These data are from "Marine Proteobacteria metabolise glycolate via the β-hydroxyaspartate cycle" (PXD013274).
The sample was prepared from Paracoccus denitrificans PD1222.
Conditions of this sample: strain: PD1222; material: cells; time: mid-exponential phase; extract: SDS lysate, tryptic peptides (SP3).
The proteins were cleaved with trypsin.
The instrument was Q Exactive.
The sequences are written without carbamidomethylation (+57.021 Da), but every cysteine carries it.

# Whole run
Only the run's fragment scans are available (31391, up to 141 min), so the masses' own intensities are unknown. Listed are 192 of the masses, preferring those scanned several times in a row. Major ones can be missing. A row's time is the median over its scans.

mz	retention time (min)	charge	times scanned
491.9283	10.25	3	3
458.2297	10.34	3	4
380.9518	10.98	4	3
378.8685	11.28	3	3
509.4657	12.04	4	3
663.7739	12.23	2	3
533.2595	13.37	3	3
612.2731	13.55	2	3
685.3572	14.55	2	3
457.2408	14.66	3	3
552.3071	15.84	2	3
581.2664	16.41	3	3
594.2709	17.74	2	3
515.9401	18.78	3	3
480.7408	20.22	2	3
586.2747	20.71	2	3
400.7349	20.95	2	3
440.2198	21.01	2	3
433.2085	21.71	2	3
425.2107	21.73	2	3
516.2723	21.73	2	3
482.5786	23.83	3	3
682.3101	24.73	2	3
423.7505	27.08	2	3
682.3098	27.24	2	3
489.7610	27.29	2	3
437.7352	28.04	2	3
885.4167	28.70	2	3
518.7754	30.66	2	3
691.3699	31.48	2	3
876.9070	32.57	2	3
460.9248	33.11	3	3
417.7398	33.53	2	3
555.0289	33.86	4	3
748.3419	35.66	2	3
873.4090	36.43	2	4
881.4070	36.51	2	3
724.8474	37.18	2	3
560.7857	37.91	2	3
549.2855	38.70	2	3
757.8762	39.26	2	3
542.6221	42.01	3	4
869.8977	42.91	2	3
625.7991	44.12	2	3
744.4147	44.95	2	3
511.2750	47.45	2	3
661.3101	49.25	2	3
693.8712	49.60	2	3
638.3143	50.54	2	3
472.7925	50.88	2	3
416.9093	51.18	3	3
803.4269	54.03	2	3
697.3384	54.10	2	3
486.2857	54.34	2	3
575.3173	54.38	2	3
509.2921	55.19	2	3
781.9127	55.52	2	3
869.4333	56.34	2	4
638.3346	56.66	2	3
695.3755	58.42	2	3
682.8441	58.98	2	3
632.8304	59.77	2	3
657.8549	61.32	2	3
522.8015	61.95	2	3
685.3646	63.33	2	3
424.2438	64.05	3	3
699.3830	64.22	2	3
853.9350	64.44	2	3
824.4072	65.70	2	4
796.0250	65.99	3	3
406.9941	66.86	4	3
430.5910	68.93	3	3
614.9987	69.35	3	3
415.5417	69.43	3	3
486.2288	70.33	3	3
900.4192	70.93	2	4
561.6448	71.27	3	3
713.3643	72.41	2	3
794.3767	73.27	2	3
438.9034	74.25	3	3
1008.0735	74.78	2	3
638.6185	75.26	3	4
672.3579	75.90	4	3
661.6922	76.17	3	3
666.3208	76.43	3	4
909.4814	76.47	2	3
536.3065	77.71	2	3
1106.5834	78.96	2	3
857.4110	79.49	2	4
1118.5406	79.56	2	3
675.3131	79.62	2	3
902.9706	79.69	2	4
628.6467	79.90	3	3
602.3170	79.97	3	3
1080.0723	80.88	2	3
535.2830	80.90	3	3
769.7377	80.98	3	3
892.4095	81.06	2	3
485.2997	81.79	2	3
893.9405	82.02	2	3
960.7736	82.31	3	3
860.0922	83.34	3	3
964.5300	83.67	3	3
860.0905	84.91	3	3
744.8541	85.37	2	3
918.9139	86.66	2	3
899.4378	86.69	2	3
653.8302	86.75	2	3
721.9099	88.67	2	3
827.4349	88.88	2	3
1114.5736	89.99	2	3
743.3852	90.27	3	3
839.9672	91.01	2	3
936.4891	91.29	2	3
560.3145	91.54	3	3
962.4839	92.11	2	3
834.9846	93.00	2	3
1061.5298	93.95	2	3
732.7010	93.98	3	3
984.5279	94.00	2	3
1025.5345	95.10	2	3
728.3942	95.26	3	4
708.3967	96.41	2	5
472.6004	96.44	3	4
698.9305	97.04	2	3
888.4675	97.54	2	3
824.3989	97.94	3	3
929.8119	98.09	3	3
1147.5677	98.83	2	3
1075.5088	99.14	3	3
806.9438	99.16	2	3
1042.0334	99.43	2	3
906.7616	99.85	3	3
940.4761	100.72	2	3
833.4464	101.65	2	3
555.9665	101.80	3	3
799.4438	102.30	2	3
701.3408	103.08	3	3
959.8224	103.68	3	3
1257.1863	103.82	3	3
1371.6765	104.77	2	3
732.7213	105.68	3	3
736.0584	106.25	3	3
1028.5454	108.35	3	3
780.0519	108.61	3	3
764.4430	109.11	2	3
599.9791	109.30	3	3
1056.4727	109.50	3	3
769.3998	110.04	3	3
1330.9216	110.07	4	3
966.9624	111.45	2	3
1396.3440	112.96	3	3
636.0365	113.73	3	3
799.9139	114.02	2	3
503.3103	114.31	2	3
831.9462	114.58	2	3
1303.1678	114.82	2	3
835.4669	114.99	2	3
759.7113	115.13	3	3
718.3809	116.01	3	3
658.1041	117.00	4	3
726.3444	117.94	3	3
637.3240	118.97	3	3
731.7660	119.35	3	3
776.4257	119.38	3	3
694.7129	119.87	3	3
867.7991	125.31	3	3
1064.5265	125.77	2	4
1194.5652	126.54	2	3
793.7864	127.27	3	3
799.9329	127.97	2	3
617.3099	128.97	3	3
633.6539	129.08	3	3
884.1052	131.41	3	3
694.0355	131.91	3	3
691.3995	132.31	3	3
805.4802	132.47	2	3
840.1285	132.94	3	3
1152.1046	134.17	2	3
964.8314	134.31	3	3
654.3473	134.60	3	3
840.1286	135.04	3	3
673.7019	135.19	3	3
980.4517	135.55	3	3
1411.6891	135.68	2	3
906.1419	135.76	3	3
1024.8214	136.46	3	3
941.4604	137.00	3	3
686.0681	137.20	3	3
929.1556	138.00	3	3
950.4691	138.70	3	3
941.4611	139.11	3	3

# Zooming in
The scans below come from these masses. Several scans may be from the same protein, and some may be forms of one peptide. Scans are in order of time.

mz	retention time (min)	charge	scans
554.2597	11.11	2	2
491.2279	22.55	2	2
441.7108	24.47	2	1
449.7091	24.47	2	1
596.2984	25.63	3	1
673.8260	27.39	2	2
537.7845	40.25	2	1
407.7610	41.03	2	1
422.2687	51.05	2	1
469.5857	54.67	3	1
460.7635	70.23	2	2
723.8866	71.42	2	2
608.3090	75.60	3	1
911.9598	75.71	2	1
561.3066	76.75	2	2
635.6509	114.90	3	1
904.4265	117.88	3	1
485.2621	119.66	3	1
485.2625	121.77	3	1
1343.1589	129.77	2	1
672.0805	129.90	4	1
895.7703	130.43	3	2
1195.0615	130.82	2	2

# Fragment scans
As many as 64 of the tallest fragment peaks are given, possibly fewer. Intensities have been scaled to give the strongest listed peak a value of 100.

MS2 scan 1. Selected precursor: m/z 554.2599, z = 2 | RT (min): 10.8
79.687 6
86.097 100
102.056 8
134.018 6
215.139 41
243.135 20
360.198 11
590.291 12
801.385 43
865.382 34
Putative peptide: IEGAM[Oxidation]TEGQR
Chance of being right: 0.90
From: Orotate phosphoribosyltransferase (pyrE, A1BAI8)
Assigned peaks:
79.687 6 ?
86.097 100 L/I immonium
102.056 8 E immonium
134.018 6 ?
215.139 41 a2
243.135 20 b2
360.198 11 y3
590.291 12 y5
801.385 43 y8-CH4SO
865.382 34 y8

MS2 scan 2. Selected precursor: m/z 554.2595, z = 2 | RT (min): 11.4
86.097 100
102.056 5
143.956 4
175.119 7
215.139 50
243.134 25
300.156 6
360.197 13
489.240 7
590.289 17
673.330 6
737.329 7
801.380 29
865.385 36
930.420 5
The same precursor as scan 1. The peaks in common include scan 1's b2, y3, y5 and y8.
Putative peptide: IEGAM[Oxidation]TEGQR
Chance of being right: 0.99
From: Orotate phosphoribosyltransferase (pyrE, A1BAI8)
Assigned peaks:
86.097 100 L/I immonium
102.056 5 E immonium
143.956 4 ?
175.119 7 y1
215.139 50 a2
243.134 25 b2
300.156 6 b3
360.197 13 y3
489.240 7 y4
590.289 17 y5
673.330 6 y6-CH4SO
737.329 7 y6
801.380 29 ?
865.385 36 y8
930.420 5 ?

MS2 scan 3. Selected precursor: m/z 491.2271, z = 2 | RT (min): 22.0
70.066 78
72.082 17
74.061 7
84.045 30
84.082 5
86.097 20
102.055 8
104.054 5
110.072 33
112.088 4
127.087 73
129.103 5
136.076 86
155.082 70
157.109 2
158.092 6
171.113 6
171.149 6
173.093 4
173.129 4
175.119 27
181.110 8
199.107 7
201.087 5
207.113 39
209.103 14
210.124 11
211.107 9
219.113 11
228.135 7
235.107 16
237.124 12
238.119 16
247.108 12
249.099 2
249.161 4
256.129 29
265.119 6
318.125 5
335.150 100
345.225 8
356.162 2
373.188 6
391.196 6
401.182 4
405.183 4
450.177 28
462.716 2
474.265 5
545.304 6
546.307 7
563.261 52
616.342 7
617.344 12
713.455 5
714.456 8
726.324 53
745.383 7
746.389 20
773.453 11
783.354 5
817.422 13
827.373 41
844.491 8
Putative peptide: GPTYIDCR
Chance of being right: 0.99
From: Orotate phosphoribosyltransferase (pyrE, A1BAI8)
Assigned peaks:
70.066 78 P immonium
72.082 17 ?
74.061 7 T immonium
84.045 30 ?
84.082 5 ?
86.097 20 L/I immonium
102.055 8 ?
104.054 5 ?
110.072 33 ?
112.088 4 R-NH3 immonium
127.087 73 a2
129.103 5 ?
136.076 86 Y immonium
155.082 70 b2
157.109 2 y1-H2O
158.092 6 y1-NH3
171.113 6 internal PT-CO
171.149 6 ?
173.093 4 ?
173.129 4 ?
175.119 27 y1
181.110 8 ?
199.107 7 internal PT
201.087 5 ?
207.113 39 ?
209.103 14 ?
210.124 11 ?
211.107 9 ?
219.113 11 ?
228.135 7 a3
235.107 16 ?
237.124 12 internal TY-CO
238.119 16 b3-H2O
247.108 12 internal TY-H2O
249.099 2 ?
249.161 4 ?
256.129 29 b3
265.119 6 internal TY
318.125 5 y2-NH3
335.150 100 y2
345.225 8 ?
356.162 2 ?
373.188 6 ?
391.196 6 ?
401.182 4 b4-H2O
405.183 4 y6-H2O(2+)
450.177 28 y3
462.716 2 y7(2+)
474.265 5 ?
545.304 6 ?
546.307 7 ?
563.261 52 y4
616.342 7 ?
617.344 12 ?
713.455 5 ?
714.456 8 ?
726.324 53 y5
745.383 7 ?
746.389 20 ?
773.453 11 ?
783.354 5 ?
817.422 13 ?
827.373 41 y6
844.491 8 ?
Apparently also in the isolation window: YAEAAEGLR, charge 2, m/z 490.25; its peaks: b2 235.107, y3 345.225, y4 474.265, y5 545.304, y6 616.342, y7 745.383

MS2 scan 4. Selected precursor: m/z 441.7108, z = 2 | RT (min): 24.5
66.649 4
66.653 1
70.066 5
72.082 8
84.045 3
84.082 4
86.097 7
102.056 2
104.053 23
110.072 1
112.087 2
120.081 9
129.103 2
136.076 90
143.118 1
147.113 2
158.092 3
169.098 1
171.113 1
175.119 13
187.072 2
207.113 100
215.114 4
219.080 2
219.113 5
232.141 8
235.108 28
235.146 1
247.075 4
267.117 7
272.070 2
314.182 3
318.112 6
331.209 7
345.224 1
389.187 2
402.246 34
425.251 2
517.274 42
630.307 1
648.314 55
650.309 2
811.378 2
Putative peptide: AYMDAVGR
Chance of being right: 0.99
From: Septum site-determining protein MinD (Pden_4712, A1BB79)
Assigned peaks:
66.649 4 ?
66.653 1 ?
70.066 5 ?
72.082 8 V immonium
84.045 3 ?
84.082 4 ?
86.097 7 ?
102.056 2 ?
104.053 23 M immonium
110.072 1 ?
112.087 2 R-NH3 immonium
120.081 9 ?
129.103 2 ?
136.076 90 Y immonium
143.118 1 internal AV-CO
147.113 2 ?
158.092 3 y1-NH3
169.098 1 ?
171.113 1 internal AV
175.119 13 y1
187.072 2 internal DA
207.113 100 a2
215.114 4 y2-NH3
219.080 2 internal MD-CO
219.113 5 ?
232.141 8 y2
235.108 28 b2
235.146 1 ?
247.075 4 internal MD
267.117 7 ?
272.070 2 ?
314.182 3 y3-NH3
318.112 6 internal MDA
331.209 7 y3
345.224 1 ?
389.187 2 ?
402.246 34 y4
425.251 2 ?
517.274 42 y5
630.307 1 y6-H2O
648.314 55 y6
650.309 2 ?
811.378 2 y7

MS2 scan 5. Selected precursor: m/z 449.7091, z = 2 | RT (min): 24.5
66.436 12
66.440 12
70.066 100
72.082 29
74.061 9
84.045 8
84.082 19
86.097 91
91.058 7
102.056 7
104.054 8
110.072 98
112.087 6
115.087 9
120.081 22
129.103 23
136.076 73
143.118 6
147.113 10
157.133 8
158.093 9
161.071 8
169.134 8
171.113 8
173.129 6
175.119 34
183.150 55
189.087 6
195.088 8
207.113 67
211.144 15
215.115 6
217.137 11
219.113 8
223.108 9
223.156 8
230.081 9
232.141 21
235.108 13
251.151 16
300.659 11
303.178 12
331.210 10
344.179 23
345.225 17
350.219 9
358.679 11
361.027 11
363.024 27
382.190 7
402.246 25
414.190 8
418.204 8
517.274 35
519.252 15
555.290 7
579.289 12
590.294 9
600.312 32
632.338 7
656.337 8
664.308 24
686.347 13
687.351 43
Against scan 4, this peptide measures about 16.00 Da heavier. Shared peaks include that scan's b2, y1, y2, y3, y4 and y5. Shifted by that mass: scan 4's y6 to 664.308.
Putative peptide: AYM[Oxidation]DAVGR
Chance of being right: 0.99
From: Septum site-determining protein MinD (Pden_4712, A1BB79)
Assigned peaks:
66.436 12 ?
66.440 12 ?
70.066 100 ?
72.082 29 V immonium
74.061 9 ?
84.045 8 ?
84.082 19 ?
86.097 91 ?
91.058 7 ?
102.056 7 ?
104.054 8 M immonium
110.072 98 ?
112.087 6 R-NH3 immonium
115.087 9 ?
120.081 22 ?
129.103 23 ?
136.076 73 Y immonium
143.118 6 ?
147.113 10 ?
157.133 8 ?
158.093 9 y1-NH3
161.071 8 ?
169.134 8 ?
171.113 8 ?
173.129 6 ?
175.119 34 y1
183.150 55 ?
189.087 6 ?
195.088 8 ?
207.113 67 a2
211.144 15 ?
215.115 6 y2-NH3
217.137 11 ?
219.113 8 ?
223.108 9 ?
223.156 8 ?
230.081 9 ?
232.141 21 y2
235.108 13 b2
251.151 16 ?
300.659 11 ?
303.178 12 ?
331.210 10 y3
344.179 23 ?
345.225 17 ?
350.219 9 ?
358.679 11 ?
361.027 11 ?
363.024 27 ?
382.190 7 y7-CH4SO(2+)
402.246 25 y4
414.190 8 y7(2+)
418.204 8 ?
517.274 35 y5
519.252 15 ?
555.290 7 ?
579.289 12 ?
590.294 9 ?
600.312 32 y6-CH4SO
632.338 7 ?
656.337 8 ?
664.308 24 y6
686.347 13 ?
687.351 43 ?

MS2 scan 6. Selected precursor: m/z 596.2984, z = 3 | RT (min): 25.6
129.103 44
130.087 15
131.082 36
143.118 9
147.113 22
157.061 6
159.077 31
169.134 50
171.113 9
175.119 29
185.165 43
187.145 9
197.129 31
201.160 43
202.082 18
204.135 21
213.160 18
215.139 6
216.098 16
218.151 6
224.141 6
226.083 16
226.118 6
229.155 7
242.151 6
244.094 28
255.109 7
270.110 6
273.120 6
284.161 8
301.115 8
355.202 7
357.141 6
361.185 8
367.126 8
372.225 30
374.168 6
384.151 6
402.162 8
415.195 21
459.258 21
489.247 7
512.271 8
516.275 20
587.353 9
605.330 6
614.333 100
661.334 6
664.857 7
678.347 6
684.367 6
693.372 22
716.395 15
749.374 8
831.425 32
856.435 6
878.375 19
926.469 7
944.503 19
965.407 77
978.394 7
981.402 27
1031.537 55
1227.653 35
Putative peptide: ASNEGTPVSLDEKSPAGK
Chance of being right: 0.99
From: Septum site-determining protein MinD (Pden_4712, A1BB79)
Assigned peaks:
129.103 44 y1-H2O
130.087 15 y1-NH3
131.082 36 a2
143.118 9 ?
147.113 22 y1
157.061 6 ?
159.077 31 b2
169.134 50 internal PV-CO
171.113 9 ?
175.119 29 ?
185.165 43 ?
187.145 9 ?
197.129 31 internal PV
201.160 43 ?
202.082 18 internal SN
204.135 21 y2
213.160 18 ?
215.139 6 ?
216.098 16 internal NE-CO
218.151 6 ?
224.141 6 ?
226.083 16 internal NE-H2O
226.118 6 internal PAG
229.155 7 ?
242.151 6 ?
244.094 28 internal NE
255.109 7 b3-H2O
270.110 6 ?
273.120 6 b3
284.161 8 internal PVS
301.115 8 internal NEG
355.202 7 y4-NH3
357.141 6 ?
361.185 8 ?
367.126 8 ?
372.225 30 y4
374.168 6 a4
384.151 6 b4-H2O
402.162 8 b4
415.195 21 ?
459.258 21 y5
489.247 7 ?
512.271 8 internal PVSLD
516.275 20 y10(2+)
587.353 9 y6
605.330 6 y12-H2O(2+)
614.333 100 y12(2+)
661.334 6 ?
664.857 7 y13(2+)
678.347 6 ?
684.367 6 y14-H2O(2+)
693.372 22 y14(2+)
716.395 15 y7
749.374 8 y15-NH3(2+)
831.425 32 y8
856.435 6 ?
878.375 19 ?
926.469 7 ?
944.503 19 y9
965.407 77 ?
978.394 7 ?
981.402 27 ?
1031.537 55 y10
1227.653 35 y12

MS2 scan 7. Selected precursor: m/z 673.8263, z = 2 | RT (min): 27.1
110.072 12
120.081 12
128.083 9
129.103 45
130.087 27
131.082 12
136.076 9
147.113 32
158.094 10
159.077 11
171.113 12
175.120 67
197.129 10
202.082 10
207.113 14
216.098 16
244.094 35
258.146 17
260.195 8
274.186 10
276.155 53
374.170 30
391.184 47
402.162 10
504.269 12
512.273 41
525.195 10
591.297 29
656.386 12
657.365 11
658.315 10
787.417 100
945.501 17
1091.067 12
Relative to scan 6, this peptide measures about 440.24 Da lighter. Shared peaks include scan 6's b2, b4 and y1. Moved by the same mass: scan 6's y7 to 276.155 (y2 here), y8 to 391.184 (y3 here), y9 to 504.269 (y4 here), y10 to 591.297 (y5 here), y12 to 787.417 (y7 here).
Putative peptide: ASNEGTPVSLDEK
Chance of being right: 0.99
From: Septum site-determining protein MinD (Pden_4712, A1BB79)
Assigned peaks:
110.072 12 ?
120.081 12 ?
128.083 9 ?
129.103 45 y1-H2O
130.087 27 y1-NH3
131.082 12 a2
136.076 9 ?
147.113 32 y1
158.094 10 ?
159.077 11 b2
171.113 12 ?
175.120 67 ?
197.129 10 internal PV
202.082 10 internal SN
207.113 14 ?
216.098 16 internal NE-CO
244.094 35 internal NE
258.146 17 y2-H2O
260.195 8 ?
274.186 10 ?
276.155 53 y2
374.170 30 ?
391.184 47 y3
402.162 10 b4
504.269 12 y4
512.273 41 internal PVSLD
525.195 10 ?
591.297 29 y5
656.386 12 ?
657.365 11 ?
658.315 10 ?
787.417 100 y7
945.501 17 y9
1091.067 12 ?

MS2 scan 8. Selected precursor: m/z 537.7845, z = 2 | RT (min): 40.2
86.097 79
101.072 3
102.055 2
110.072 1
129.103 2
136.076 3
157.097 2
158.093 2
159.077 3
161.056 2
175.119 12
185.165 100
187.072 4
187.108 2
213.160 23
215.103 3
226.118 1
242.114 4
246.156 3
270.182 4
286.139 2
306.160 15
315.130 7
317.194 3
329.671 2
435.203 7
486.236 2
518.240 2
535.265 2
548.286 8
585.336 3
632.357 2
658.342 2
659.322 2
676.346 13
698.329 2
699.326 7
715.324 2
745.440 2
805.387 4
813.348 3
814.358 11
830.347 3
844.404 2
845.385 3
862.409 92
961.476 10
Putative peptide: LVGEQIEMR
Chance of being right: 0.99
From: Septum site-determining protein MinD (Pden_4712, A1BB79)
Assigned peaks:
86.097 79 L/I immonium
101.072 3 Q immonium
102.055 2 E immonium
110.072 1 ?
129.103 2 internal VG-CO
136.076 3 ?
157.097 2 internal VG
158.093 2 y1-NH3
159.077 3 internal GE-CO
161.056 2 ?
175.119 12 y1
185.165 100 a2
187.072 4 internal GE
187.108 2 ?
213.160 23 b2
215.103 3 ?
226.118 1 ?
242.114 4 ?
246.156 3 ?
270.182 4 b3
286.139 2 internal VGE
306.160 15 y2
315.130 7 internal GEQ
317.194 3 ?
329.671 2 y5-H2O(2+)
435.203 7 y3
486.236 2 ?
518.240 2 ?
535.265 2 ?
548.286 8 y4
585.336 3 ?
632.357 2 ?
658.342 2 ?
659.322 2 y5-NH3
676.346 13 y5
698.329 2 ?
699.326 7 ?
715.324 2 ?
745.440 2 ?
805.387 4 y6
813.348 3 ?
814.358 11 ?
830.347 3 ?
844.404 2 y7-H2O
845.385 3 y7-NH3
862.409 92 y7
961.476 10 y8

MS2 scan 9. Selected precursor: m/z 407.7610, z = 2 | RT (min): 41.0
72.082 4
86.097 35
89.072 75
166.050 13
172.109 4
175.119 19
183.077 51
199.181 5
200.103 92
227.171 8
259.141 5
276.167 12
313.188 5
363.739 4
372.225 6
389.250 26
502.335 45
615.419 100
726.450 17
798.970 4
Putative peptide: AQLLLTR
Chance of being right: 0.99
From: Septum site-determining protein MinD (Pden_4712, A1BB79)
Assigned peaks:
72.082 4 ?
86.097 35 L/I immonium
89.072 75 ?
166.050 13 ?
172.109 4 a2
175.119 19 y1
183.077 51 b2-NH3
199.181 5 ?
200.103 92 b2
227.171 8 ?
259.141 5 y2-NH3
276.167 12 y2
313.188 5 b3
363.739 4 ?
372.225 6 y3-NH3
389.250 26 y3
502.335 45 y4
615.419 100 y5
726.450 17 y6-NH3
798.970 4 ?

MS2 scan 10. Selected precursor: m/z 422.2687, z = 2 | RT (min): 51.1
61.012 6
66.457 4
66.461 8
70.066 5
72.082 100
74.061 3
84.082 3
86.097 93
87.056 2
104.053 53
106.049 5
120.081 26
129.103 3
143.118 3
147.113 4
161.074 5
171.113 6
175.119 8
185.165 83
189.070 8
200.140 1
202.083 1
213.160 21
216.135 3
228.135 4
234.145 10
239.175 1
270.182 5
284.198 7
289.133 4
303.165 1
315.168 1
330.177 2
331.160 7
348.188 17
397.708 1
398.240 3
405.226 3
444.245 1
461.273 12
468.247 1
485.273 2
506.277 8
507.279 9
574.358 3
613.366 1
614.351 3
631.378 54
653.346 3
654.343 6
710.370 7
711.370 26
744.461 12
Putative peptide: VLGLLNSK
Chance of being right: 0.99
From: Septum site-determining protein MinD (Pden_4712, A1BB79)
Assigned peaks:
61.012 6 ?
66.457 4 ?
66.461 8 ?
70.066 5 ?
72.082 100 V immonium
74.061 3 ?
84.082 3 K-NH3 immonium
86.097 93 L/I immonium
87.056 2 N immonium
104.053 53 ?
106.049 5 ?
120.081 26 ?
129.103 3 y1-H2O
143.118 3 internal LG-CO
147.113 4 y1
161.074 5 ?
171.113 6 internal LG
175.119 8 ?
185.165 83 a2
189.070 8 ?
200.140 1 internal LN-CO
202.083 1 internal NS
213.160 21 b2
216.135 3 y2-H2O
228.135 4 internal LN
234.145 10 y2
239.175 1 ?
270.182 5 b3
284.198 7 internal LGL
289.133 4 ?
303.165 1 ?
315.168 1 internal LNS
330.177 2 y3-H2O
331.160 7 y3-NH3
348.188 17 y3
397.708 1 ?
398.240 3 internal GLLN
405.226 3 ?
444.245 1 y4-NH3
461.273 12 y4
468.247 1 ?
485.273 2 ?
506.277 8 ?
507.279 9 ?
574.358 3 y5
613.366 1 y6-H2O
614.351 3 y6-NH3
631.378 54 y6
653.346 3 ?
654.343 6 ?
710.370 7 ?
711.370 26 ?
744.461 12 y7
Apparently also in the isolation window: MGFTVMR, charge 2, m/z 421.21; its peaks: y1 175.119, b2 189.070, y3 405.226, y4 506.277, y5 653.346, y6 710.370

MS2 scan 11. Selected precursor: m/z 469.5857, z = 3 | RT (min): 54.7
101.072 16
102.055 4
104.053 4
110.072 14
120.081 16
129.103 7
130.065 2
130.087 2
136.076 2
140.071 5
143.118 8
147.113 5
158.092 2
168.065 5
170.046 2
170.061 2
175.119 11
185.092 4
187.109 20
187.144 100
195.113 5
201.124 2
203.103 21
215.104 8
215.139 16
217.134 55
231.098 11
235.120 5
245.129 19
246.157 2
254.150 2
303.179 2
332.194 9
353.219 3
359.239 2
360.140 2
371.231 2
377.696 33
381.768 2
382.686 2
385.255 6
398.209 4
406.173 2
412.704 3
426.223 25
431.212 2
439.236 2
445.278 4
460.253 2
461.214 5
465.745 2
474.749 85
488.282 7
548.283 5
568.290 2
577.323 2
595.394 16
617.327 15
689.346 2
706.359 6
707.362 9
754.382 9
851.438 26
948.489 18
Putative peptide: TLPFPPHEEIAR
Chance of being right: 0.99
From: Orotate phosphoribosyltransferase (pyrE, A1BAI8)
Assigned peaks:
101.072 16 ?
102.055 4 E immonium
104.053 4 ?
110.072 14 H immonium
120.081 16 F immonium
129.103 7 ?
130.065 2 ?
130.087 2 ?
136.076 2 ?
140.071 5 ?
143.118 8 ?
147.113 5 ?
158.092 2 y1-NH3
168.065 5 ?
170.046 2 ?
170.061 2 ?
175.119 11 y1
185.092 4 ?
187.109 20 ?
187.144 100 a2
195.113 5 internal PP
201.124 2 ?
203.103 21 ?
215.104 8 ?
215.139 16 b2
217.134 55 internal PF-CO
231.098 11 ?
235.120 5 internal PH
245.129 19 internal PF
246.157 2 y2
254.150 2 ?
303.179 2 ?
332.194 9 ?
353.219 3 ?
359.239 2 y3
360.140 2 ?
371.231 2 ?
377.696 33 y6(2+)
381.768 2 ?
382.686 2 ?
385.255 6 ?
398.209 4 y10(3+)
406.173 2 ?
412.704 3 ?
426.223 25 y7(2+)
431.212 2 ?
439.236 2 internal PFPP
445.278 4 ?
460.253 2 ?
461.214 5 internal PPHE
465.745 2 y8-H2O(2+)
474.749 85 y8(2+)
488.282 7 y4
548.283 5 y9(2+)
568.290 2 ?
577.323 2 ?
595.394 16 ?
617.327 15 y5
689.346 2 ?
706.359 6 ?
707.362 9 ?
754.382 9 y6
851.438 26 y7
948.489 18 y8

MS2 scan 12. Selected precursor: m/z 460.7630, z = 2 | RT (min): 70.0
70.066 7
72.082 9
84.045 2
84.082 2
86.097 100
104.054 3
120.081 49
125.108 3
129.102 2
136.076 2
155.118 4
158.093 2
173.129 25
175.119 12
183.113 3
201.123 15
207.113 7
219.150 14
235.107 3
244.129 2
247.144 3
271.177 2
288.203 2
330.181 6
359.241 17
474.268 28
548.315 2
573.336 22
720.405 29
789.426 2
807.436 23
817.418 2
Putative peptide: LSFVDAIR
Chance of being right: 0.99
From: Orotate phosphoribosyltransferase (pyrE, A1BAI8)
Assigned peaks:
70.066 7 ?
72.082 9 V immonium
84.045 2 ?
84.082 2 ?
86.097 100 L/I immonium
104.054 3 ?
120.081 49 F immonium
125.108 3 ?
129.102 2 ?
136.076 2 ?
155.118 4 ?
158.093 2 y1-NH3
173.129 25 a2
175.119 12 y1
183.113 3 b2-H2O
201.123 15 b2
207.113 7 internal SF-CO
219.150 14 internal FV-CO
235.107 3 internal SF
244.129 2 ?
247.144 3 internal FV
271.177 2 y2-NH3
288.203 2 y2
330.181 6 b3-H2O
359.241 17 y3
474.268 28 y4
548.315 2 ?
573.336 22 y5
720.405 29 y6
789.426 2 y7-H2O
807.436 23 y7
817.418 2 ?

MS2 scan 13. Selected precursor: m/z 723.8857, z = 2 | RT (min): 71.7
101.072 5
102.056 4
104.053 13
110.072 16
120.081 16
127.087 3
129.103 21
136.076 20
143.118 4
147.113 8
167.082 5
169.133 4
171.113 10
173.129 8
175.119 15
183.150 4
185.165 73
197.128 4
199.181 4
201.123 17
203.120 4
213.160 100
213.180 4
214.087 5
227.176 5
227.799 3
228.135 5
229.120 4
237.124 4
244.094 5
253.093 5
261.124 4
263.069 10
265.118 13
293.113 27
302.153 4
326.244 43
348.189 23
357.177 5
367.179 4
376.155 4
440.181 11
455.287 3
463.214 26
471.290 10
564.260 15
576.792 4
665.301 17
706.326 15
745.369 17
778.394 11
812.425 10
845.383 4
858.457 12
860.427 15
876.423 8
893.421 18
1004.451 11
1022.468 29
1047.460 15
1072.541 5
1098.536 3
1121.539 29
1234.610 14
Putative peptide: VLLVEDLTTDGGSK
Chance of being right: 0.99
From: Orotate phosphoribosyltransferase (pyrE, A1BAI8)
Assigned peaks:
101.072 5 ?
102.056 4 E immonium
104.053 13 ?
110.072 16 ?
120.081 16 ?
127.087 3 ?
129.103 21 y1-H2O
136.076 20 ?
143.118 4 ?
147.113 8 y1
167.082 5 ?
169.133 4 ?
171.113 10 ?
173.129 8 ?
175.119 15 ?
183.150 4 ?
185.165 73 a2
197.128 4 ?
199.181 4 internal LL-CO
201.123 17 internal VE-CO
203.120 4 ?
213.160 100 b2
213.180 4 ?
214.087 5 ?
227.176 5 internal LL
227.799 3 ?
228.135 5 ?
229.120 4 internal VE
237.124 4 ?
244.094 5 ?
253.093 5 ?
261.124 4 ?
263.069 10 ?
265.118 13 ?
293.113 27 ?
302.153 4 ?
326.244 43 b3
348.189 23 y4
357.177 5 ?
367.179 4 ?
376.155 4 ?
440.181 11 ?
455.287 3 internal LLVE
463.214 26 y5
471.290 10 ?
564.260 15 y6
576.792 4 ?
665.301 17 y7
706.326 15 ?
745.369 17 ?
778.394 11 y8
812.425 10 ?
845.383 4 ?
858.457 12 ?
860.427 15 ?
876.423 8 ?
893.421 18 y9
1004.451 11 y10-H2O
1022.468 29 y10
1047.460 15 ?
1072.541 5 ?
1098.536 3 ?
1121.539 29 y11
1234.610 14 y12

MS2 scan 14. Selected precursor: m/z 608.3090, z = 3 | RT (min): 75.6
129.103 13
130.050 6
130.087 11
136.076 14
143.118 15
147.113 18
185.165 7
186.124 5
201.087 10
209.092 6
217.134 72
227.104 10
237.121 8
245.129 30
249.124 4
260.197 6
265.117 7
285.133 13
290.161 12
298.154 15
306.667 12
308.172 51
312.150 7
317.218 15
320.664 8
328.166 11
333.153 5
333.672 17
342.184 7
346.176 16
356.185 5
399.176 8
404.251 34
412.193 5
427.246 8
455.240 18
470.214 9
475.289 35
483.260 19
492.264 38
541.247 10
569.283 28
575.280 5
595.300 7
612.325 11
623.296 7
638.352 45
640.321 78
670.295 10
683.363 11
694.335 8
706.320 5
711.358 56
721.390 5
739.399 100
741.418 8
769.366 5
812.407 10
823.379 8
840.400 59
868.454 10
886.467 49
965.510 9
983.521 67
Putative peptide: AVHFNAAEPFTYASGLK
Chance of being right: 0.99
From: Orotate phosphoribosyltransferase (pyrE, A1BAI8)
Assigned peaks:
129.103 13 y1-H2O
130.050 6 ?
130.087 11 y1-NH3
136.076 14 Y immonium
143.118 15 a2
147.113 18 y1
185.165 7 ?
186.124 5 ?
201.087 10 internal AE
209.092 6 internal EP-H2O
217.134 72 internal PF-CO
227.104 10 internal EP
237.121 8 ?
245.129 30 internal PF
249.124 4 internal FT
260.197 6 y2
265.117 7 internal TY
285.133 13 internal HF
290.161 12 b3-H2O
298.154 15 ?
306.667 12 ?
308.172 51 b3
312.150 7 b6-NH3(2+)
317.218 15 y3
320.664 8 b6(2+)
328.166 11 internal PFT-H2O
333.153 5 internal FNA
333.672 17 ?
342.184 7 ?
346.176 16 internal PFT
356.185 5 b7(2+)
399.176 8 internal HFN
404.251 34 y4
412.193 5 b8-NH3(2+)
427.246 8 a4
455.240 18 b4
470.214 9 internal HFNA
475.289 35 y5
483.260 19 y9-H2O(2+)
492.264 38 y9(2+)
541.247 10 ?
569.283 28 b5
575.280 5 ?
595.300 7 ?
612.325 11 a6
623.296 7 b6-NH3
638.352 45 y6
640.321 78 b6
670.295 10 ?
683.363 11 a7
694.335 8 b7-NH3
706.320 5 ?
711.358 56 b7
721.390 5 y7-H2O
739.399 100 y7
741.418 8 ?
769.366 5 ?
812.407 10 a8
823.379 8 b8-NH3
840.400 59 b8
868.454 10 y8-H2O
886.467 49 y8
965.510 9 y9-H2O
983.521 67 y9

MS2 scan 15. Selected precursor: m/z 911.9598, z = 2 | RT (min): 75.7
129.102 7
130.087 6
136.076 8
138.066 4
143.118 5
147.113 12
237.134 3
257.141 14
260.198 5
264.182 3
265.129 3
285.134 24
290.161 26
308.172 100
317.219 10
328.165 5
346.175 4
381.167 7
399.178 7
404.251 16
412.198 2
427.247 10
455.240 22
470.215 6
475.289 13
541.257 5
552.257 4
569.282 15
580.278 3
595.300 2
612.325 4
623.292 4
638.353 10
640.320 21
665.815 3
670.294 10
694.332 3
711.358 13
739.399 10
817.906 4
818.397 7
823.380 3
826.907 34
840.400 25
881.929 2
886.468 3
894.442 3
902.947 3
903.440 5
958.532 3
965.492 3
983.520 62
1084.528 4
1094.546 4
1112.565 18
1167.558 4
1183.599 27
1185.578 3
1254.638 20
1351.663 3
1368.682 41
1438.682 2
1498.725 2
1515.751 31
The same neutral mass as scan 14, at another charge and at about the same time. Recurring here: that scan's y2, y3, y4, y5, y6, y7, y8 and y9.
Putative peptide: AVHFNAAEPFTYASGLK
Chance of being right: 0.99
From: Orotate phosphoribosyltransferase (pyrE, A1BAI8)
Assigned peaks:
129.102 7 y1-H2O
130.087 6 y1-NH3
136.076 8 Y immonium
138.066 4 ?
143.118 5 a2
147.113 12 y1
237.134 3 internal VH
257.141 14 internal HF-CO
260.198 5 y2
264.182 3 ?
265.129 3 ?
285.134 24 internal HF
290.161 26 b3-H2O
308.172 100 b3
317.219 10 y3
328.165 5 internal PFT-H2O
346.175 4 internal PFT
381.167 7 ?
399.178 7 internal HFN
404.251 16 y4
412.198 2 ?
427.247 10 a4
455.240 22 b4
470.215 6 internal HFNA
475.289 13 y5
541.257 5 ?
552.257 4 b5-NH3
569.282 15 b5
580.278 3 internal PFTYA
595.300 2 ?
612.325 4 a6
623.292 4 b6-NH3
638.353 10 y6
640.320 21 b6
665.815 3 b12-H2O(2+)
670.294 10 ?
694.332 3 b7-NH3
711.358 13 b7
739.399 10 y7
817.906 4 y15-H2O(2+)
818.397 7 y15-NH3(2+)
823.380 3 b8-NH3
826.907 34 y15(2+)
840.400 25 b8
881.929 2 ?
886.468 3 y8
894.442 3 ?
902.947 3 ?
903.440 5 precursor-NH3(2+)
958.532 3 ?
965.492 3 ?
983.520 62 y9
1084.528 4 b10
1094.546 4 y10-H2O
1112.565 18 y10
1167.558 4 b11-H2O
1183.599 27 y11
1185.578 3 b11
1254.638 20 y12
1351.663 3 y13-NH3
1368.682 41 y13
1438.682 2 ?
1498.725 2 y14-NH3
1515.751 31 y14

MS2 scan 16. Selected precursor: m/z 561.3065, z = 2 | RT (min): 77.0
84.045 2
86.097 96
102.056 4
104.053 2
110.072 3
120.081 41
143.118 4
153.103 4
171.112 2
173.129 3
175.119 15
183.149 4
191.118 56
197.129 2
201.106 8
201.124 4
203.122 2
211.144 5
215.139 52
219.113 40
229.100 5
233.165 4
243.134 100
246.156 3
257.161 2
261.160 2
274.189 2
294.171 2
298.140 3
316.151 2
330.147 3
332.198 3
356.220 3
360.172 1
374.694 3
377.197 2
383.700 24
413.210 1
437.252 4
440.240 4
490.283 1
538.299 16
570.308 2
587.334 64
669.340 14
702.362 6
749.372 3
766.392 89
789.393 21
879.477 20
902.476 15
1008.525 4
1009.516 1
Putative peptide: LELPMTYVR
Chance of being right: 0.99
From: Orotate phosphoribosyltransferase (pyrE, A1BAI8)
Assigned peaks:
84.045 2 E-H2O immonium
86.097 96 L/I immonium
102.056 4 E immonium
104.053 2 M immonium
110.072 3 ?
120.081 41 ?
143.118 4 ?
153.103 4 ?
171.112 2 ?
173.129 3 ?
175.119 15 y1
183.149 4 internal LP-CO
191.118 56 ?
197.129 2 ?
201.106 8 internal PM-CO
201.124 4 ?
203.122 2 ?
211.144 5 internal LP
215.139 52 a2
219.113 40 ?
229.100 5 internal PM
233.165 4 ?
243.134 100 b2
246.156 3 ?
257.161 2 y2-NH3
261.160 2 ?
274.189 2 y2
294.171 2 ?
298.140 3 ?
316.151 2 ?
330.147 3 internal PMT
332.198 3 ?
356.220 3 b3
360.172 1 ?
374.694 3 y6-H2O(2+)
377.197 2 ?
383.700 24 y6(2+)
413.210 1 ?
437.252 4 y3
440.240 4 y7(2+)
490.283 1 ?
538.299 16 y4
570.308 2 ?
587.334 64 ?
669.340 14 y5
702.362 6 ?
749.372 3 y6-NH3
766.392 89 y6
789.393 21 ?
879.477 20 y7
902.476 15 ?
1008.525 4 y8
1009.516 1 ?

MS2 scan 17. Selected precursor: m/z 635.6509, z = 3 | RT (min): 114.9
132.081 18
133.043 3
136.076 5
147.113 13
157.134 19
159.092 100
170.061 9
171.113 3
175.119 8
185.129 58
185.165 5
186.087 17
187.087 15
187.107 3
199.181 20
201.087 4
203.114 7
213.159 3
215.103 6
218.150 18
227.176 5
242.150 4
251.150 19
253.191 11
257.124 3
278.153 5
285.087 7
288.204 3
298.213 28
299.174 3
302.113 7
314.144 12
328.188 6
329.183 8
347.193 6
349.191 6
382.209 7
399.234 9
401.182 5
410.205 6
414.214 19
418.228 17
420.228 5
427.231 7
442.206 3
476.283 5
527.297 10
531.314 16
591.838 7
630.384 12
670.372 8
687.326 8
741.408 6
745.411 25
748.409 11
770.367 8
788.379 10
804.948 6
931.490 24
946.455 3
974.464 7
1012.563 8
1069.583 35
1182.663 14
Putative peptide: LHYLCTWWDVLAEAK
Chance of being right: 0.99
From: Orotate phosphoribosyltransferase (pyrE, A1BAI8)
Assigned peaks:
132.081 18 ?
133.043 3 C(cam) immonium
136.076 5 Y immonium
147.113 13 y1
157.134 19 ?
159.092 100 W immonium
170.061 9 ?
171.113 3 ?
175.119 8 ?
185.129 58 ?
185.165 5 internal VL-CO
186.087 17 ?
187.087 15 ?
187.107 3 internal DV-CO
199.181 20 ?
201.087 4 internal AE
203.114 7 ?
213.159 3 internal VL
215.103 6 internal DV
218.150 18 y2
227.176 5 ?
242.150 4 ?
251.150 19 b2
253.191 11 ?
257.124 3 ?
278.153 5 ?
285.087 7 ?
288.204 3 ?
298.213 28 ?
299.174 3 ?
302.113 7 internal WD
314.144 12 ?
328.188 6 internal DVL
329.183 8 y3-H2O
347.193 6 y3
349.191 6 ?
382.209 7 ?
399.234 9 ?
401.182 5 internal WDV
410.205 6 ?
414.214 19 b3
418.228 17 y4
420.228 5 ?
427.231 7 ?
442.206 3 ?
476.283 5 ?
527.297 10 b4
531.314 16 y5
591.838 7 ?
630.384 12 y6
670.372 8 ?
687.326 8 b5
741.408 6 ?
745.411 25 y7
748.409 11 ?
770.367 8 b6-H2O
788.379 10 b6
804.948 6 ?
931.490 24 y8
946.455 3 ?
974.464 7 b7
1012.563 8 ?
1069.583 35 ?
1182.663 14 ?
Apparently also in the isolation window: IALIGAGQIGGTLAHLAAMK, charge 3, m/z 636.04; its peaks: b2 185.129, y2 278.153, b3 298.213, y3 349.191, y4 420.228, y6 670.372, y7 741.408, y10 1012.563, y11 1069.583, y12 1182.663

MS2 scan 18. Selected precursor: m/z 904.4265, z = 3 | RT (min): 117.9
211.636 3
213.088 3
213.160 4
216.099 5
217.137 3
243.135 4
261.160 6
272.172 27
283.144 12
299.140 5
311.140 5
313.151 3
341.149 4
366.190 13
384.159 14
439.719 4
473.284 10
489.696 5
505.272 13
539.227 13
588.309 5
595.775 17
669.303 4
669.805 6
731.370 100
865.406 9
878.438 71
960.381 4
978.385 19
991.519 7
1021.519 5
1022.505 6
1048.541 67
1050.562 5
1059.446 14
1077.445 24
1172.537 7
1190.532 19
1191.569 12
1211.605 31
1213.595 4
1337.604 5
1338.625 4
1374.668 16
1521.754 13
Putative peptide: ETGATCADTAVIFYYGIFPETTQR
Chance of being right: 0.90
From: Orotate phosphoribosyltransferase (pyrE, A1BAI8)
Assigned peaks:
211.636 3 ?
213.088 3 b2-H2O
213.160 4 internal VI
216.099 5 ?
217.137 3 ?
243.135 4 ?
261.160 6 internal IF
272.172 27 ?
283.144 12 internal FY-CO
299.140 5 ?
311.140 5 internal FY
313.151 3 ?
341.149 4 b4-H2O
366.190 13 y6(2+)
384.159 14 ?
439.719 4 y7(2+)
473.284 10 ?
489.696 5 ?
505.272 13 y4
539.227 13 ?
588.309 5 ?
595.775 17 ?
669.303 4 ?
669.805 6 ?
731.370 100 y6
865.406 9 ?
878.438 71 y7
960.381 4 b10-H2O
978.385 19 b10
991.519 7 y8
1021.519 5 ?
1022.505 6 ?
1048.541 67 y9
1050.562 5 ?
1059.446 14 b11-H2O
1077.445 24 b11
1172.537 7 b12-H2O
1190.532 19 b12
1191.569 12 ?
1211.605 31 y10
1213.595 4 ?
1337.604 5 b13
1338.625 4 ?
1374.668 16 y11
1521.754 13 y12

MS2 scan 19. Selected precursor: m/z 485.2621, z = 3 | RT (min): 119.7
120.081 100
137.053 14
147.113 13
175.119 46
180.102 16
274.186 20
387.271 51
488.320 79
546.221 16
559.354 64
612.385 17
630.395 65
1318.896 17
Putative peptide: STLM[Oxidation]DFLAATVLR
Chance of being right: 0.90
From: Orotate phosphoribosyltransferase (pyrE, A1BAI8)
Assigned peaks:
120.081 100 F immonium
137.053 14 ?
147.113 13 ?
175.119 46 y1
180.102 16 ?
274.186 20 ?
387.271 51 y3
488.320 79 y4
546.221 16 b5-H2O
559.354 64 y5
612.385 17 y6-H2O
630.395 65 y6
1318.896 17 ?

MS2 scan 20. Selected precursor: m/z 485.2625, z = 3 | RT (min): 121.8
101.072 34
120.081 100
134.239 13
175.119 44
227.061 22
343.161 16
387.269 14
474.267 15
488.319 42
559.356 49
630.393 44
Same precursor as scan 19, but 2 min later. Shared peaks include scan 19's y1, y3, y4, y5 and y6.
Putative peptide: STLM[Oxidation]DFLAATVLR
Chance of being right: 0.90
From: Orotate phosphoribosyltransferase (pyrE, A1BAI8)
Assigned peaks:
101.072 34 ?
120.081 100 F immonium
134.239 13 ?
175.119 44 y1
227.061 22 ?
343.161 16 ?
387.269 14 y3
474.267 15 ?
488.319 42 y4
559.356 49 y5
630.393 44 y6

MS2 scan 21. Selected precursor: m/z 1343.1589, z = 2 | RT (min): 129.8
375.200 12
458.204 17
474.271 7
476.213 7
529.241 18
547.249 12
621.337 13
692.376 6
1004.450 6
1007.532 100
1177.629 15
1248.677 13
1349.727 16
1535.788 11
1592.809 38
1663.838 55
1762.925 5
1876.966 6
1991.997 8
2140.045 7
Putative peptide: EAGFAAFDNVAGGETAGIPFAAFVAER
Chance of being right: 0.90
From: Orotate phosphoribosyltransferase (pyrE, A1BAI8)
Assigned peaks:
375.200 12 y3
458.204 17 b5-H2O
474.271 7 y4
476.213 7 b5
529.241 18 b6-H2O
547.249 12 b6
621.337 13 y5
692.376 6 y6
1004.450 6 b10-H2O
1007.532 100 y9
1177.629 15 y11
1248.677 13 y12
1349.727 16 y13
1535.788 11 y15
1592.809 38 y16
1663.838 55 y17
1762.925 5 y18
1876.966 6 y19
1991.997 8 y20
2140.045 7 ?

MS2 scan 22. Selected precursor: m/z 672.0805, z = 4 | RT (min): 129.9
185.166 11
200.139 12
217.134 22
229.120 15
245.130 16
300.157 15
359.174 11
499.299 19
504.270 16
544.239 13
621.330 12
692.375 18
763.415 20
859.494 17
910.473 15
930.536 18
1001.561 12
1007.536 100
The same neutral mass as scan 21, at another charge and at about the same time. Recurring here: scan 21's y5, y6 and y9.
Putative peptide: EAGFAAFDNVAGGETAGIPFAAFVAER
Chance of being right: 0.60
Next best: another sequence or form (confidence 0.40)
From: Orotate phosphoribosyltransferase (pyrE, A1BAI8), if the peptide is right
Assigned peaks:
185.166 11 ?
200.139 12 ?
217.134 22 internal PF-CO
229.120 15 y4-NH3(2+)
245.130 16 internal PF
300.157 15 internal VAE
359.174 11 ?
499.299 19 ?
504.270 16 y9(2+)
544.239 13 ?
621.330 12 y5
692.375 18 y6
763.415 20 y7
859.494 17 ?
910.473 15 y8
930.536 18 ?
1001.561 12 ?
1007.536 100 y9

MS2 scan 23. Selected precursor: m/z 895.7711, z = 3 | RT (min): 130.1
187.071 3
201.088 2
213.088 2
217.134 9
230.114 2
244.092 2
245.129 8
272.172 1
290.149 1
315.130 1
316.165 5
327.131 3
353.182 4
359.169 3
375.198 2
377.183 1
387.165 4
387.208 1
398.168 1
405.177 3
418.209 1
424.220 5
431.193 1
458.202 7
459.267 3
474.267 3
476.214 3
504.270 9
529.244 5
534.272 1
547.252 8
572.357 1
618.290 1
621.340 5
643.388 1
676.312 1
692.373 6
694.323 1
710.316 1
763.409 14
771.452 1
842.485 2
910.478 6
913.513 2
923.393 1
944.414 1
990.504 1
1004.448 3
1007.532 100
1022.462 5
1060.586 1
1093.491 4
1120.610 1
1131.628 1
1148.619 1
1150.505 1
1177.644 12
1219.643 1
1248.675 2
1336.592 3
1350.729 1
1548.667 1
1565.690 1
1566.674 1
The same neutral mass as scan 21, at another charge and at about the same time. Recurring here: that scan's b6, y3, y4, y5, y6, y9, y11 and y12.
Putative peptide: EAGFAAFDNVAGGETAGIPFAAFVAER
Chance of being right: 0.99
From: Orotate phosphoribosyltransferase (pyrE, A1BAI8)
Assigned peaks:
187.071 3 internal GE
201.088 2 b2
213.088 2 ?
217.134 9 internal PF-CO
230.114 2 a3
244.092 2 internal GGE
245.129 8 internal PF
272.172 1 ?
290.149 1 internal FAA
315.130 1 internal AGGE
316.165 5 internal PFA
327.131 3 ?
353.182 4 ?
359.169 3 ?
375.198 2 y3
377.183 1 a4
387.165 4 b4-H2O
387.208 1 ?
398.168 1 ?
405.177 3 b4
418.209 1 ?
424.220 5 ?
431.193 1 ?
458.202 7 b5-H2O
459.267 3 ?
474.267 3 y4
476.214 3 b5
504.270 9 y9(2+)
529.244 5 b6-H2O
534.272 1 internal PFAAF
547.252 8 b6
572.357 1 ?
618.290 1 ?
621.340 5 y5
643.388 1 ?
676.312 1 b7-H2O
692.373 6 y6
694.323 1 b7
710.316 1 ?
763.409 14 y7
771.452 1 ?
842.485 2 ?
910.478 6 y8
913.513 2 ?
923.393 1 b9
944.414 1 ?
990.504 1 y9-NH3
1004.448 3 b10-H2O
1007.532 100 y9
1022.462 5 b10
1060.586 1 ?
1093.491 4 b11
1120.610 1 y10
1131.628 1 ?
1148.619 1 ?
1150.505 1 b12
1177.644 12 y11
1219.643 1 ?
1248.675 2 y12
1336.592 3 b14
1350.729 1 ?
1548.667 1 b17-NH3
1565.690 1 b17
1566.674 1 ?

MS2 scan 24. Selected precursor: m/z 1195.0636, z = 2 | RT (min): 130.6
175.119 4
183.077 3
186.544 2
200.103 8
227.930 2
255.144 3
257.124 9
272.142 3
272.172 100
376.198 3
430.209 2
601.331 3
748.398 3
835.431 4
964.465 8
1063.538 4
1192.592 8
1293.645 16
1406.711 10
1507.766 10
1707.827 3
Putative peptide: AQGFYDEATLTEVESFLTDPR
Chance of being right: 0.99
From: Orotate phosphoribosyltransferase (pyrE, A1BAI8)
Assigned peaks:
175.119 4 y1
183.077 3 b2-NH3
186.544 2 ?
200.103 8 b2
227.930 2 ?
255.144 3 y2-NH3
257.124 9 b3
272.142 3 ?
272.172 100 y2
376.198 3 ?
430.209 2 ?
601.331 3 y5
748.398 3 y6
835.431 4 y7
964.465 8 y8
1063.538 4 y9
1192.592 8 y10
1293.645 16 y11
1406.711 10 y12
1507.766 10 y13
1707.827 3 y15

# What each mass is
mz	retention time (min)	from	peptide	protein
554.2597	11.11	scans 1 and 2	IEGAM[Oxidation]TEGQR	pyrE
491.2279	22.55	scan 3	GPTYIDCR	pyrE
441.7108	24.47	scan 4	AYMDAVGR	Septum site-determining protein MinD (A1BB79)
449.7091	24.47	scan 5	AYM[Oxidation]DAVGR	Septum site-determining protein MinD (A1BB79)
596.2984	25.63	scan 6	ASNEGTPVSLDEKSPAGK	Septum site-determining protein MinD (A1BB79)
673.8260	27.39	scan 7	ASNEGTPVSLDEK	Septum site-determining protein MinD (A1BB79)
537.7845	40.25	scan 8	LVGEQIEMR	Septum site-determining protein MinD (A1BB79)
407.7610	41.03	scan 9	AQLLLTR	Septum site-determining protein MinD (A1BB79)
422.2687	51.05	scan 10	VLGLLNSK	Septum site-determining protein MinD (A1BB79)
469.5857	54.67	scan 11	TLPFPPHEEIAR	pyrE
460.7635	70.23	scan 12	LSFVDAIR	pyrE
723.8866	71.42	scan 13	VLLVEDLTTDGGSK	pyrE
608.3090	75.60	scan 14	AVHFNAAEPFTYASGLK	pyrE
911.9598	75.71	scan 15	AVHFNAAEPFTYASGLK	pyrE
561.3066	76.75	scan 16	LELPMTYVR	pyrE
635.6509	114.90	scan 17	LHYLCTWWDVLAEAK	pyrE
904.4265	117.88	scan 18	ETGATCADTAVIFYYGIFPETTQR	pyrE
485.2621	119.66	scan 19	STLM[Oxidation]DFLAATVLR	pyrE
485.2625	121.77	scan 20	STLM[Oxidation]DFLAATVLR	pyrE
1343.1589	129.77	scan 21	EAGFAAFDNVAGGETAGIPFAAFVAER	pyrE
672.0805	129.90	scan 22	EAGFAAFDNVAGGETAGIPFAAFVAER (uncertain)	pyrE, if the peptide is right
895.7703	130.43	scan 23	EAGFAAFDNVAGGETAGIPFAAFVAER	pyrE
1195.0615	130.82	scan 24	AQGFYDEATLTEVESFLTDPR	pyrE

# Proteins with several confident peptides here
- Scans 1, 2, 3, 11, 12, 13, 14, 15, 16, 17, 18, 19, 20, 21, 23 and 24: 12 peptides of Orotate phosphoribosyltransferase (pyrE, A1BAI8). These scans cover residues 2-13, 24-48, 58-106, 118-173 and 181-216 of its 223 residues. Scan 22 may belong here too.
- Scans 4, 5, 6, 7, 8, 9 and 10: 6 peptides of Septum site-determining protein MinD (Pden_4712, A1BB79). These scans cover residues 127-134, 148-154 and 192-226 of its 245 residues.